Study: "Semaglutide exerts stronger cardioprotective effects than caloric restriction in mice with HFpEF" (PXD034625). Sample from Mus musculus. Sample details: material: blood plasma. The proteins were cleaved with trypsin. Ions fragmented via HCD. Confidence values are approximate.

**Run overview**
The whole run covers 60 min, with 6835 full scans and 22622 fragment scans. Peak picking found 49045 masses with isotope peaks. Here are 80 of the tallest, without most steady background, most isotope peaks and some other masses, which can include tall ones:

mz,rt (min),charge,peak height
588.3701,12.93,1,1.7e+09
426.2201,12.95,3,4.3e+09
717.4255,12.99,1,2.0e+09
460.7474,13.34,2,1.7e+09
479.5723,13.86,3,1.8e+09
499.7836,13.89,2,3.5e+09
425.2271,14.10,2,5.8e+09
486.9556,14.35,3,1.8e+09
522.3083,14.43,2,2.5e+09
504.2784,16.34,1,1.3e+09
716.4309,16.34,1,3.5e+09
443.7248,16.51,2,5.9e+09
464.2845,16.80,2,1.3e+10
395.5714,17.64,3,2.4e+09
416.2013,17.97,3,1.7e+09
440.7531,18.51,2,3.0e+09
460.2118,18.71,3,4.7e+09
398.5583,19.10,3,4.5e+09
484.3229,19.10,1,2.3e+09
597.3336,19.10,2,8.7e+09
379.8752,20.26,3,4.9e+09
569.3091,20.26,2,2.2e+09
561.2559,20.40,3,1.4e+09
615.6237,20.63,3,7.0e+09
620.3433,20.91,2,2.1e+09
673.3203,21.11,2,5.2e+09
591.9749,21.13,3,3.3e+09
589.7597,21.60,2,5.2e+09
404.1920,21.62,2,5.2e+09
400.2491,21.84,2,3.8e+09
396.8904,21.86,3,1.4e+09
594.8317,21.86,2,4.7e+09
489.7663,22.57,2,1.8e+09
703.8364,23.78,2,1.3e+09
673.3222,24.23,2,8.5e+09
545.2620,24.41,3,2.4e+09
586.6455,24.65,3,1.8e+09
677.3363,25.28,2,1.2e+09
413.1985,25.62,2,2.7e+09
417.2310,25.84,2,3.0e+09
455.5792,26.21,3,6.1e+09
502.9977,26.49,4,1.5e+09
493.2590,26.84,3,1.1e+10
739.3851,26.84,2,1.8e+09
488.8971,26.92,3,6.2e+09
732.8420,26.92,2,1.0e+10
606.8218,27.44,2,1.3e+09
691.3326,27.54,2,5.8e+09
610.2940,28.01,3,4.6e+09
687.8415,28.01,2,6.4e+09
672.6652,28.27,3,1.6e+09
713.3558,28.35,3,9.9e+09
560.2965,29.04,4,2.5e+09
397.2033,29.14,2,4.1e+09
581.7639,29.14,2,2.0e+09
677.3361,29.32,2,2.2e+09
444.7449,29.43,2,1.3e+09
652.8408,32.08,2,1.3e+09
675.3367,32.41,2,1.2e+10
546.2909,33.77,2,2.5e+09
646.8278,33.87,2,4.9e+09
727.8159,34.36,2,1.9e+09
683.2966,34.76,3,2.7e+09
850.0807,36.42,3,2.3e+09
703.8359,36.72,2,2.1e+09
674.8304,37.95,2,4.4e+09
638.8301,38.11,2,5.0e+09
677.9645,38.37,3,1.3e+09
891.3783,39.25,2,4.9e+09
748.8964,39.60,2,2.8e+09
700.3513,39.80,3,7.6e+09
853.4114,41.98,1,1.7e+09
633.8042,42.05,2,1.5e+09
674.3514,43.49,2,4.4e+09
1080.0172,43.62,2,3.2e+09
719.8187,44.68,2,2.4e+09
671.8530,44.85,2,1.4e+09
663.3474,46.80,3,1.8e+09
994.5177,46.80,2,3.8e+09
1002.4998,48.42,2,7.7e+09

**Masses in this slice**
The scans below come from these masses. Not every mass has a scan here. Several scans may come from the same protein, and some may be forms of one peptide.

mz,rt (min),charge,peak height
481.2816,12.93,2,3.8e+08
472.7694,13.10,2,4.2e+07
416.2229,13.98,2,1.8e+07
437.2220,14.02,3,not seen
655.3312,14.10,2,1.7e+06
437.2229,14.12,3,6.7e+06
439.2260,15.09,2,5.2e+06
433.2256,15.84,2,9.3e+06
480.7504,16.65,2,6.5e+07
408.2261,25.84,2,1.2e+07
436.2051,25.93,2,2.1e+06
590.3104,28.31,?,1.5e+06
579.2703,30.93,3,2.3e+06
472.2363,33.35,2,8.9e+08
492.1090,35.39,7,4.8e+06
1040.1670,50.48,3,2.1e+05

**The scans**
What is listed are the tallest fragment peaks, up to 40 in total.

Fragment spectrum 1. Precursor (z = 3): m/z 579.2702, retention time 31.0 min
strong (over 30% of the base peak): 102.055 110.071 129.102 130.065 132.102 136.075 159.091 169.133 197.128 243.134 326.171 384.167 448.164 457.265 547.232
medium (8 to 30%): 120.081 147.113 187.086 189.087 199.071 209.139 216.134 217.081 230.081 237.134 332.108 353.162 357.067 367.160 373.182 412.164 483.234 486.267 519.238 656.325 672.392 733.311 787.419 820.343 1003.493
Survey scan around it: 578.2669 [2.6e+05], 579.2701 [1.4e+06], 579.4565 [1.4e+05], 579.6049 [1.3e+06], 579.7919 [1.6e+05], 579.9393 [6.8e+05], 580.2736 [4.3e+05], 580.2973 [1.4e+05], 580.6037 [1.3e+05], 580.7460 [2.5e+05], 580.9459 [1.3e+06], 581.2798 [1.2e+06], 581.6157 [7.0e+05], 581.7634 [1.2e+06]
Best candidate: YM[Oxidation]HVWSEDSKPVEL
Match confidence: 0.85
Not ruled out: YMH[Oxidation]VWSEDSKPVEL, 0.15
These differ only in where the modification sits.
Annotated peaks (top candidate): [(132.10, "y1"), (159.09, "imm W"), (136.08, "imm Y"), (102.06, "imm E"), (243.13, "y2-H2O"), (547.23, "b4"), (197.13, "internal-PV"), (169.13, "internal-PV-CO"), (448.16, "b3"), (110.07, "imm H"), (457.27, "y4"), (384.17, "b3-CH4SO"), (326.17, "internal-PVE"), (519.24, "a4"), (787.42, "y7"), (217.08, "internal-SE"), (733.31, "b5"), (672.39, "y6"), (237.13, "internal-HV"), (367.16, "b5++"), (216.13, "internal-SK"), (209.14, "internal-HV-CO"), (189.09, "internal-SE-CO"), (483.23, "b4-CH4SO"), (820.34, "b6"), (332.11, "internal-SED"), (199.07, "internal-SE-H2O"), (1003.49, "y9")]

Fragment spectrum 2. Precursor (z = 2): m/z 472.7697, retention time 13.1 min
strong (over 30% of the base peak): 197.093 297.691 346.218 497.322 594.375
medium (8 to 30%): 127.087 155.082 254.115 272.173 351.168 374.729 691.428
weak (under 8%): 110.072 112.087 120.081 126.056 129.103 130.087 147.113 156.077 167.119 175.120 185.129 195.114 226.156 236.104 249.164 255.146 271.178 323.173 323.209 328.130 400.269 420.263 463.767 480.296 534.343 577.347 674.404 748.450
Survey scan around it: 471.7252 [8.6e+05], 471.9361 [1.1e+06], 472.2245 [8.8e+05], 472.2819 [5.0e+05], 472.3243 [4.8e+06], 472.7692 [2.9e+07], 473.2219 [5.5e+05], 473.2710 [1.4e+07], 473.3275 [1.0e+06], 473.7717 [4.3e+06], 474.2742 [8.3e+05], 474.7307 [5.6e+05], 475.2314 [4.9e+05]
Best candidate: VN[Ammonia-loss]GPPPKPR
Match confidence: 0.75
Not ruled out: other, 0.25
Annotated peaks: [(594.38, "y5"), (346.22, "y6++"), (497.32, "y4"), (297.69, "y5++"), (197.09, "b2"), (691.43, "y6"), (351.17, "b4"), (254.12, "b3"), (374.73, "y7++"), (272.17, "y2"), (127.09, "internal-GP-CO"), (155.08, "internal-GP"), (175.12, "y1"), (748.45, "y7"), (323.21, "internal-PPK"), (195.11, "internal-PP"), (577.35, "y5-NH3"), (463.77, "p-H2O++"), (249.16, "y4++"), (167.12, "internal-PP-CO"), (323.17, "a4"), (400.27, "y3"), (420.26, "internal-PPPK"), (255.15, "y2-NH3"), (236.10, "b3-H2O"), (112.09, "imm R-NH3"), (226.16, "internal-PK"), (480.30, "y4-NH3"), (674.40, "y6-NH3")]

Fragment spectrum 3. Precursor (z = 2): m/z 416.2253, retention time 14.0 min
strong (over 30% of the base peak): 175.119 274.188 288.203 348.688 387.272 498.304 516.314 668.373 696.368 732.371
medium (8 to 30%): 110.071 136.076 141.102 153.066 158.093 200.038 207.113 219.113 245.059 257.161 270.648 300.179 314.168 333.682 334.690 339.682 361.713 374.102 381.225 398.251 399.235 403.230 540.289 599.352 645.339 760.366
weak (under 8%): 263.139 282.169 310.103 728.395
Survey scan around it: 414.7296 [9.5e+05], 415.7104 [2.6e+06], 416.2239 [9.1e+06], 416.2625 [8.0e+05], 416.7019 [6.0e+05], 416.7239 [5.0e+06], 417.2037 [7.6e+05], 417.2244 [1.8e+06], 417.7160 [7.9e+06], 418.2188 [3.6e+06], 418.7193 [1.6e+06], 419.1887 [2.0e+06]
Best candidate: VSM[Oxidation]E[Dehydrated]LVR
Match confidence: 0.55
Not ruled out: VS[Dehydrated]M[Oxidation]ELVR, 0.30
These differ only in where the modification sits.
Annotated peaks (top candidate): [(668.37, "y6-CH4SO"), (175.12, "y1"), (732.37, "y6"), (387.27, "y3"), (498.30, "y4"), (274.19, "y2"), (158.09, "y1-NH3"), (314.17, "y5-H2O++"), (257.16, "y2-NH3"), (645.34, "y5")]

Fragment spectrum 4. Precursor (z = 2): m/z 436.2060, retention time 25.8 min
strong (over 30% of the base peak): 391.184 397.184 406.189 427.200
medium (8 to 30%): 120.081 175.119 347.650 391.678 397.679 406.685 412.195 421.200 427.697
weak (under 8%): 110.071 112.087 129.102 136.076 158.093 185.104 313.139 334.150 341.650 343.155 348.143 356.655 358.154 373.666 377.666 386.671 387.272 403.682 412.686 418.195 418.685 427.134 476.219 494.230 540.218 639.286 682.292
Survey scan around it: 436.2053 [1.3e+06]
Best candidate: VSMELVR with a calcium ion in place of two protons (+37.947 Da); the site is not settled
Match confidence: 0.50
Not ruled out: other, 0.50
Annotated peaks: [(427.20, "p-H2O++"), (427.70, "p-NH3++"), (175.12, "y1"), (377.67, "y6-H2O++"), (343.16, "y5++"), (387.27, "y3"), (386.67, "y6++"), (158.09, "y1-NH3"), (112.09, "imm R-NH3"), (334.15, "y5-H2O++")]

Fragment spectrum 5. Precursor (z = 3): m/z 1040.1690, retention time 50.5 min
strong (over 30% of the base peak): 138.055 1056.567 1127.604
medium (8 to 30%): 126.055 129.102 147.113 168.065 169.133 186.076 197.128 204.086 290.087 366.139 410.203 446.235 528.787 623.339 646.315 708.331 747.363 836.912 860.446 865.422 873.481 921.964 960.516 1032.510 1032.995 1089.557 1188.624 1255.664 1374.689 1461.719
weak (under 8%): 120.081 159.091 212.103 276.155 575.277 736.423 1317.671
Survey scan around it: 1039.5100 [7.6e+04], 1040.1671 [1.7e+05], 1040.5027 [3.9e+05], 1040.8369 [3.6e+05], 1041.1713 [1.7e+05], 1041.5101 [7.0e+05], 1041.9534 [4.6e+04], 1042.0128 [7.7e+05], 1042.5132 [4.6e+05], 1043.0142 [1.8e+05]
Best candidate: SEDSKPVELM[Oxidation]WSDETLQAPVLTAEPSSR
Match confidence: 0.70
Not ruled out: SEDSKPVELMW[Oxidation]SDETLQAPVLTAEPSSR, 0.15; SEDSKP[Oxidation]VELMWSDETLQAPVLTAEPSSR, 0.05
These differ only in where the modification sits.
Annotated peaks (top candidate): [(1056.57, "y10"), (1127.60, "y11"), (747.36, "y7"), (446.24, "y4"), (860.45, "y8"), (1255.66, "y12"), (646.32, "y6"), (528.79, "y10++"), (575.28, "y5"), (159.09, "imm W")]

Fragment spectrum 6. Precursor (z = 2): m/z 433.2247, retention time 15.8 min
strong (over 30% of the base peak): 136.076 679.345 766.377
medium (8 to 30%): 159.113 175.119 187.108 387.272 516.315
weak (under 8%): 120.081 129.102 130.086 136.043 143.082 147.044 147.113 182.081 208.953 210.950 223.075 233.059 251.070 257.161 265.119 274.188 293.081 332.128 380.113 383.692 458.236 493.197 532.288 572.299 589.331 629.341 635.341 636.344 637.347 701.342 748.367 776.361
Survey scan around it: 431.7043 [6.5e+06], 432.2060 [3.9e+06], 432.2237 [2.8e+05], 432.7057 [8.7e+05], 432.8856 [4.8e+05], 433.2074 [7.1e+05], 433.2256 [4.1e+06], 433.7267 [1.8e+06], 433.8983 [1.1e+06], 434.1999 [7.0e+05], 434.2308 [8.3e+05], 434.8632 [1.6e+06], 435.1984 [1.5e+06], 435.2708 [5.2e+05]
Best candidate: VSM[Dioxidation]ELVR
Match confidence: 0.90
Annotated peaks: [(766.38, "y6"), (679.35, "y5"), (516.32, "y4"), (159.11, "a2"), (175.12, "y1"), (387.27, "y3"), (187.11, "b2"), (251.07, "internal-SM[Dioxidation]"), (748.37, "y6-H2O"), (274.19, "y2"), (380.11, "internal-SM[Dioxidation]E"), (493.20, "internal-SM[Dioxidation]EL"), (293.08, "internal-M[Dioxidation]E"), (223.08, "internal-SM[Dioxidation]-CO"), (332.13, "b3-H2O"), (233.06, "internal-SM[Dioxidation]-H2O"), (383.69, "y6++"), (257.16, "y2-NH3")]

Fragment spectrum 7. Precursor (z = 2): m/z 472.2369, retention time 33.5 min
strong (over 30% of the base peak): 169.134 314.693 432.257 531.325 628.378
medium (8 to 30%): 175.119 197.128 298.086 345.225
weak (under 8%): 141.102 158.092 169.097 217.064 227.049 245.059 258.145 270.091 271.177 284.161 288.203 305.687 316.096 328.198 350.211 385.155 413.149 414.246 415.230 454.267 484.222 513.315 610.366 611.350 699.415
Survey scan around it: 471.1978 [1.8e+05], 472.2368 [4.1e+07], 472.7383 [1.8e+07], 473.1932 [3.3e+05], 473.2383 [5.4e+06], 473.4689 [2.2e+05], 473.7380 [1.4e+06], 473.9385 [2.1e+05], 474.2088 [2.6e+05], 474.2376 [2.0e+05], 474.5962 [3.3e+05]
Best candidate: C[Pyro-carbamidomethyl]TAPVSGLR
Match confidence: 0.75
Not ruled out: other, 0.25
Annotated peaks: [(432.26, "y4"), (628.38, "y6"), (314.69, "y6++"), (169.13, "internal-PV-CO"), (531.33, "y5"), (197.13, "internal-PV"), (175.12, "y1"), (298.09, "b3-H2O"), (345.23, "y3"), (227.05, "b2-H2O"), (415.23, "y4-NH3"), (699.42, "y7"), (305.69, "y6-H2O++"), (217.06, "a2"), (413.15, "b4"), (284.16, "internal-PVS"), (611.35, "y6-NH3"), (158.09, "y1-NH3"), (169.10, "internal-AP"), (141.10, "internal-AP-CO"), (271.18, "y2-NH3"), (385.16, "a4"), (316.10, "b3"), (610.37, "y6-H2O"), (288.20, "y2"), (245.06, "b2"), (328.20, "y3-NH3"), (513.32, "y5-H2O"), (350.21, "y7++"), (414.25, "y4-H2O"), (258.15, "internal-SGL"), (454.27, "internal-PVSGL")]

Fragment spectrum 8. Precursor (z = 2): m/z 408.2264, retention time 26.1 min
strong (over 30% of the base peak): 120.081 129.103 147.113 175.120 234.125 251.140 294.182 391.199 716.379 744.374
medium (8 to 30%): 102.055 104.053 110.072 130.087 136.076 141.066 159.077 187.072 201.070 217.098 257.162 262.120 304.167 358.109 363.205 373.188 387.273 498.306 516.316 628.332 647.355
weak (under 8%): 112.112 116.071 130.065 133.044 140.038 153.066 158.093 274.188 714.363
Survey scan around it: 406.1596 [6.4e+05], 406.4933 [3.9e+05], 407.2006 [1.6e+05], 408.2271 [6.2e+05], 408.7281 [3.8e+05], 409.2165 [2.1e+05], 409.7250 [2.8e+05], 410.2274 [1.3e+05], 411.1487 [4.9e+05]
Relative to scan 6, this peptide measures about 50.00 Da lighter. The peaks in common include scan 6's y1, y2, y3 and y4. Moved by the same mass: that scan's y6 to 716.38.
Best candidate: VS[Dehydrated]MELVR
Match confidence: 0.90
Annotated peaks: [(716.38, "y6"), (175.12, "y1"), (516.32, "y4"), (387.27, "y3"), (498.31, "y4-H2O"), (102.06, "imm E"), (104.05, "imm M"), (647.36, "y5"), (257.16, "y2-NH3"), (274.19, "y2"), (158.09, "y1-NH3")]

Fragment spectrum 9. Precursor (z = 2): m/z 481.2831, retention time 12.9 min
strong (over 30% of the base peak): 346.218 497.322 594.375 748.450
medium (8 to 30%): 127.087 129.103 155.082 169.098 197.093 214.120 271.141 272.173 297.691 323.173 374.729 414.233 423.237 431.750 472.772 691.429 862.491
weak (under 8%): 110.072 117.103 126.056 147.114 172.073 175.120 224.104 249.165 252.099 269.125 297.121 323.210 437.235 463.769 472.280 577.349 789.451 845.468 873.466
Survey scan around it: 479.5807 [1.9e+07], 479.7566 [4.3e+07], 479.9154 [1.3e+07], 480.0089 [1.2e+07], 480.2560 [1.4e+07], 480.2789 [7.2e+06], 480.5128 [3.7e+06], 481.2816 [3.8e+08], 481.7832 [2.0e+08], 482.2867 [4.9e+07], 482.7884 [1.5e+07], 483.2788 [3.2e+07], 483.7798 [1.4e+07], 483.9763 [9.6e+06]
Best candidate: VNGPPPKPR
Match confidence: 0.99
Annotated peaks: [(594.38, "y5"), (346.22, "y6++"), (748.45, "y7"), (497.32, "y4"), (374.73, "y7++"), (297.69, "y5++"), (127.09, "internal-GP-CO"), (431.75, "y8++"), (691.43, "y6"), (472.77, "p-NH3++"), (155.08, "internal-GP"), (423.24, "y8-NH3++"), (862.49, "y8"), (272.17, "y2"), (214.12, "b2"), (197.09, "b2-NH3"), (271.14, "b3"), (172.07, "internal-NG"), (845.47, "y8-NH3"), (269.13, "internal-NGP"), (175.12, "y1"), (472.28, "p-H2O++"), (323.21, "internal-PPK"), (249.17, "y4++"), (577.35, "y5-NH3")]

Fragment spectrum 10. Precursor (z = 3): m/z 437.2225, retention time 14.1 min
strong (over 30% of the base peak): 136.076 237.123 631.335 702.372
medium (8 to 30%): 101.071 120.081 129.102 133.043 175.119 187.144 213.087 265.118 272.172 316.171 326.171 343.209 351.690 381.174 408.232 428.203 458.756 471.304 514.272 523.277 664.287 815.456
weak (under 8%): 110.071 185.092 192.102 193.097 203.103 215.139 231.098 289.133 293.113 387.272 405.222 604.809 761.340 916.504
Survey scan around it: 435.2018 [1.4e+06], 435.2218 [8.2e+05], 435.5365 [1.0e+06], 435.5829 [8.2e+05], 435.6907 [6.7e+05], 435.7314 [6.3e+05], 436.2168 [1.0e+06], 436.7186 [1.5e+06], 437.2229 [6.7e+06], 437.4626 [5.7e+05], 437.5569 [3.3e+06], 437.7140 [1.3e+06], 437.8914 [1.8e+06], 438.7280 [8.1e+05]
Best candidate: TYETLAC[Carbamidomethyl]KAPR
Match confidence: 0.99
Annotated peaks: [(237.12, "a2"), (702.37, "y6"), (136.08, "imm Y"), (631.34, "y5"), (514.27, "y9-H2O++"), (458.76, "y8++"), (343.21, "y3"), (523.28, "y9++"), (265.12, "b2"), (815.46, "y7"), (272.17, "y2"), (471.30, "y4"), (175.12, "y1"), (351.69, "y6++"), (187.14, "internal-TL-CO"), (213.09, "internal-ET-H2O"), (408.23, "y7++"), (133.04, "imm C(cam)"), (316.17, "y5++"), (916.50, "y8"), (293.11, "internal-YE"), (231.10, "internal-ET"), (604.81, "y10++"), (203.10, "internal-ET-CO"), (215.14, "internal-TL"), (289.13, "internal-C[Carbamidomethyl]K")]

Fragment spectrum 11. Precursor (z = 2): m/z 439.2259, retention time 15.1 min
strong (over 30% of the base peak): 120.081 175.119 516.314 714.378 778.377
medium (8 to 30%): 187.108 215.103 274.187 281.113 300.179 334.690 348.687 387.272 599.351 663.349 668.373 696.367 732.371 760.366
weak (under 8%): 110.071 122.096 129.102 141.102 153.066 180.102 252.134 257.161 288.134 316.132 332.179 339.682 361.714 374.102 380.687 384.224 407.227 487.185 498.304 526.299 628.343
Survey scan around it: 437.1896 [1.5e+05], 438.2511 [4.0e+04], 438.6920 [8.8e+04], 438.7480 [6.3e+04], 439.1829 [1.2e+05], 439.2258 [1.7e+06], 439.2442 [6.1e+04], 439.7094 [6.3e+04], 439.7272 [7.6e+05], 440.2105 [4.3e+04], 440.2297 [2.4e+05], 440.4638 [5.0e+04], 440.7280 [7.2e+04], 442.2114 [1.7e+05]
Relative to scan 6, the neutral mass is about 12.00 Da heavier. Shared peaks include that scan's y1, y2, y3 and y4. Moved by the same mass: scan 6's y6 to 778.38.
Best candidate: VS[Formyl]M[Oxidation]ELVR
Match confidence: 0.85
Not ruled out: other, 0.15
Annotated peaks: [(714.38, "y6-CH4SO"), (778.38, "y6"), (516.31, "y4"), (175.12, "y1"), (599.35, "y5-CH4SO"), (663.35, "y5"), (387.27, "y3"), (274.19, "y2"), (187.11, "a2"), (300.18, "y5-CH4SO++"), (760.37, "y6-H2O"), (215.10, "b2"), (498.30, "y4-H2O"), (380.69, "y6-H2O++"), (332.18, "y5++"), (257.16, "y2-NH3"), (407.23, "p-CH4SO++")]

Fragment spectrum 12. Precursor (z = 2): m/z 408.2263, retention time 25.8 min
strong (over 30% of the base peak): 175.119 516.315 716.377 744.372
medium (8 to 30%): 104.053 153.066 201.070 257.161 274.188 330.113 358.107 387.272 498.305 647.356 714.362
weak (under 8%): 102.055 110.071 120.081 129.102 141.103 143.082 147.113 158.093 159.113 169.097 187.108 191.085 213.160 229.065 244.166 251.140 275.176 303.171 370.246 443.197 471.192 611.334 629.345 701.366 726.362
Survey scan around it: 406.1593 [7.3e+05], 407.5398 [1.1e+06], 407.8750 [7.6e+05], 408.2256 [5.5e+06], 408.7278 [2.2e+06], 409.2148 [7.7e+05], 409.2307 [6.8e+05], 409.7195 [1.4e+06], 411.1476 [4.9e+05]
The same precursor as scan 8 and at about the same time. The peaks in common include scan 8's y1, y2, y3, y4, y5 and y6.
Best candidate: VS[Dehydrated]MELVR
Match confidence: 0.80
Not ruled out: VSME[Dehydrated]LVR, 0.05
These differ only in where the modification sits.
Annotated peaks (top candidate): [(716.38, "y6"), (175.12, "y1"), (516.32, "y4"), (387.27, "y3"), (201.07, "internal-S[Dehydrated]M"), (498.31, "y4-H2O"), (104.05, "imm M"), (647.36, "y5"), (257.16, "y2-NH3"), (274.19, "y2"), (330.11, "internal-S[Dehydrated]ME"), (169.10, "b2"), (443.20, "internal-S[Dehydrated]MEL"), (629.35, "y5-H2O"), (158.09, "y1-NH3"), (370.25, "y3-NH3"), (102.06, "imm E"), (141.10, "a2"), (213.16, "internal-LV")]

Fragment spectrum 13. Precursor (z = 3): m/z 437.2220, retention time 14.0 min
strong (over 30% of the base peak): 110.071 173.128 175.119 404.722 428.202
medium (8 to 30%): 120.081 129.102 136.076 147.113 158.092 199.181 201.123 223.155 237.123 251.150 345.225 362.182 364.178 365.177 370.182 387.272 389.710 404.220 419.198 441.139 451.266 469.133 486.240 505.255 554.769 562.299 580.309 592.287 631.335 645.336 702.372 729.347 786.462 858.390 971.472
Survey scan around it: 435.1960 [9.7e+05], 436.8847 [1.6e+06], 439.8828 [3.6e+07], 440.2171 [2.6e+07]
Same precursor as scan 10 and at about the same time. Shared peaks include that scan's y1, y5 and y6.
Best candidate: TYETLAC[Carbamidomethyl]KAPR
Match confidence: 0.90
Annotated peaks: [(175.12, "y1"), (237.12, "a2"), (136.08, "imm Y"), (702.37, "y6"), (158.09, "y1-NH3"), (631.34, "y5")]

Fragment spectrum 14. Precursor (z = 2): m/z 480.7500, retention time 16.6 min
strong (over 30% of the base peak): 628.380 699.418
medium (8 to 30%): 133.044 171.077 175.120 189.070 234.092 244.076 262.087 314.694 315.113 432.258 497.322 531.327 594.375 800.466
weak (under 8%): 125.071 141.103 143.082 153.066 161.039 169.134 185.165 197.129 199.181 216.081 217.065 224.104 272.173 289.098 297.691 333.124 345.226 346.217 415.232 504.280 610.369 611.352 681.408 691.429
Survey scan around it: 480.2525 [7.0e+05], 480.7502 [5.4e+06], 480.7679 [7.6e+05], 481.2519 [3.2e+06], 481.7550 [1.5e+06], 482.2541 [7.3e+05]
Best candidate: C[Carbamidomethyl]TAPVSGLR
Match confidence: 0.99
Annotated peaks: [(628.38, "y6"), (699.42, "y7"), (244.08, "b2-H2O"), (315.11, "b3-H2O"), (234.09, "a2"), (262.09, "b2"), (314.69, "y6++"), (133.04, "a1"), (432.26, "y4"), (800.47, "y8"), (175.12, "y1"), (531.33, "y5"), (169.13, "internal-PV-CO"), (333.12, "b3"), (197.13, "internal-PV"), (611.35, "y6-NH3"), (345.23, "y3"), (415.23, "y4-NH3"), (610.37, "y6-H2O"), (681.41, "y7-H2O")]

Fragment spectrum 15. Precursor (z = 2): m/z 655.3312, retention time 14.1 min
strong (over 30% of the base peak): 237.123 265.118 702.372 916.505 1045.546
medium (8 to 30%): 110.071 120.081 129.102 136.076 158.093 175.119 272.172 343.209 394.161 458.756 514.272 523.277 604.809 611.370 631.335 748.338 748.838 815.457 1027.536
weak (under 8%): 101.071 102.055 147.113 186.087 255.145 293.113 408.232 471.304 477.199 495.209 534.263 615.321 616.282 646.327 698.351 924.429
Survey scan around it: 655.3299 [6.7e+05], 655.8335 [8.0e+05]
The same neutral mass as scan 10, in a different charge state and at about the same time. Shared peaks include that scan's y5, y6, y7, y7++, y8, y8++, y9++ and y10++.
Best candidate: TYETLAC[Carbamidomethyl]KAPR
Match confidence: 0.99
Annotated peaks: [(237.12, "a2"), (1045.55, "y9"), (702.37, "y6"), (916.51, "y8"), (265.12, "b2"), (815.46, "y7"), (631.34, "y5"), (175.12, "y1"), (523.28, "y9++"), (272.17, "y2"), (343.21, "y3"), (136.08, "imm Y"), (394.16, "b3"), (604.81, "y10++"), (458.76, "y8++"), (1027.54, "y9-H2O"), (514.27, "y9-H2O++"), (158.09, "y1-NH3"), (477.20, "b4-H2O"), (471.30, "y4"), (495.21, "b4"), (646.33, "p-H2O++"), (255.15, "y2-NH3"), (293.11, "internal-YE"), (408.23, "y7++"), (102.06, "imm E")]

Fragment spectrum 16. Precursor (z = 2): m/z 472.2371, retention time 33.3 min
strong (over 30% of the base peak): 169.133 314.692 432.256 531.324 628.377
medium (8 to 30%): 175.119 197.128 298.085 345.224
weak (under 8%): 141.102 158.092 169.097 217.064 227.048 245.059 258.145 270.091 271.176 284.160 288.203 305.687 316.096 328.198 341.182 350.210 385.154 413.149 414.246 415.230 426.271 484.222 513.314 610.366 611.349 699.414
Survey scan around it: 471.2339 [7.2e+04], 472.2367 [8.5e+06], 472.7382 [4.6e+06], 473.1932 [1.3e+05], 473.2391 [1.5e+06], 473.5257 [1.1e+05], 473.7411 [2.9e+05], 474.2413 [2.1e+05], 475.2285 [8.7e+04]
Compared with scan 14, the neutral mass is about 17.03 Da lighter. Recurring here: scan 14's y1, y3, y4, y5, y6, y6++ and y7. Shifted by that mass: that scan's b2 to 245.06, b3 to 316.10.
Best candidate: C[Pyro-carbamidomethyl]TAPVSGLR
Match confidence: 0.75
Not ruled out: other, 0.25
Annotated peaks: [(432.26, "y4"), (628.38, "y6"), (314.69, "y6++"), (169.13, "internal-PV-CO"), (531.32, "y5"), (197.13, "internal-PV"), (345.22, "y3"), (175.12, "y1"), (298.09, "b3-H2O"), (227.05, "b2-H2O"), (699.41, "y7"), (415.23, "y4-NH3"), (217.06, "a2"), (284.16, "internal-PVS"), (305.69, "y6-H2O++"), (413.15, "b4"), (169.10, "internal-AP"), (611.35, "y6-NH3"), (245.06, "b2"), (158.09, "y1-NH3"), (610.37, "y6-H2O"), (141.10, "internal-AP-CO"), (385.15, "a4"), (316.10, "b3"), (414.25, "y4-H2O"), (328.20, "y3-NH3"), (513.31, "y5-H2O"), (258.15, "internal-SGL"), (271.18, "y2-NH3"), (288.20, "y2"), (350.21, "y7++"), (341.18, "internal-PVSG")]

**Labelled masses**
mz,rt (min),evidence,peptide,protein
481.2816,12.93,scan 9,VNGPPPKPR,A1bg
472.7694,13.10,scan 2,VN[Ammonia-loss]GPPPKPR (uncertain),"A1bg, if the peptide is right"
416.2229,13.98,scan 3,VSM[Oxidation]E[Dehydrated]LVR (site uncertain),A1bg
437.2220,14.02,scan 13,TYETLAC[Carbamidomethyl]KAPR,A1bg
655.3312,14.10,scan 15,TYETLAC[Carbamidomethyl]KAPR,A1bg
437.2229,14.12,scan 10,TYETLAC[Carbamidomethyl]KAPR,A1bg
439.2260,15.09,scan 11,VS[Formyl]M[Oxidation]ELVR,A1bg
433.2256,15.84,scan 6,VSM[Dioxidation]ELVR,A1bg
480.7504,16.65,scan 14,C[Carbamidomethyl]TAPVSGLR,A1bg
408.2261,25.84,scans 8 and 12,VS[Dehydrated]MELVR,A1bg
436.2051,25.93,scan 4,"VSMELVR and a calcium ion in place of two protons (+37.947 Da), position not fixed by the fragments (uncertain)","A1bg, if the peptide is right"
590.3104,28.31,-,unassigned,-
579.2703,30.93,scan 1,YM[Oxidation]HVWSEDSKPVEL (site uncertain),A1bg
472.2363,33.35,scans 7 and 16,C[Pyro-carbamidomethyl]TAPVSGLR (uncertain),"A1bg, if the peptide is right"
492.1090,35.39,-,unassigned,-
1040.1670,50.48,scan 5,SEDSKPVELM[Oxidation]WSDETLQAPVLTAEPSSR (site uncertain),A1bg

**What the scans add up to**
- Scans 1, 3, 5, 6, 8, 9, 10, 11, 12, 13, 14 and 15: 6 peptides of Alpha-1B-glycoprotein (A1bg, Q19LI2). These scans cover residues 239-249, 299-331, 343-351, 414-422 and 448-454 of its 512 residues. Scans 2, 4, 7 and 16 may belong here too.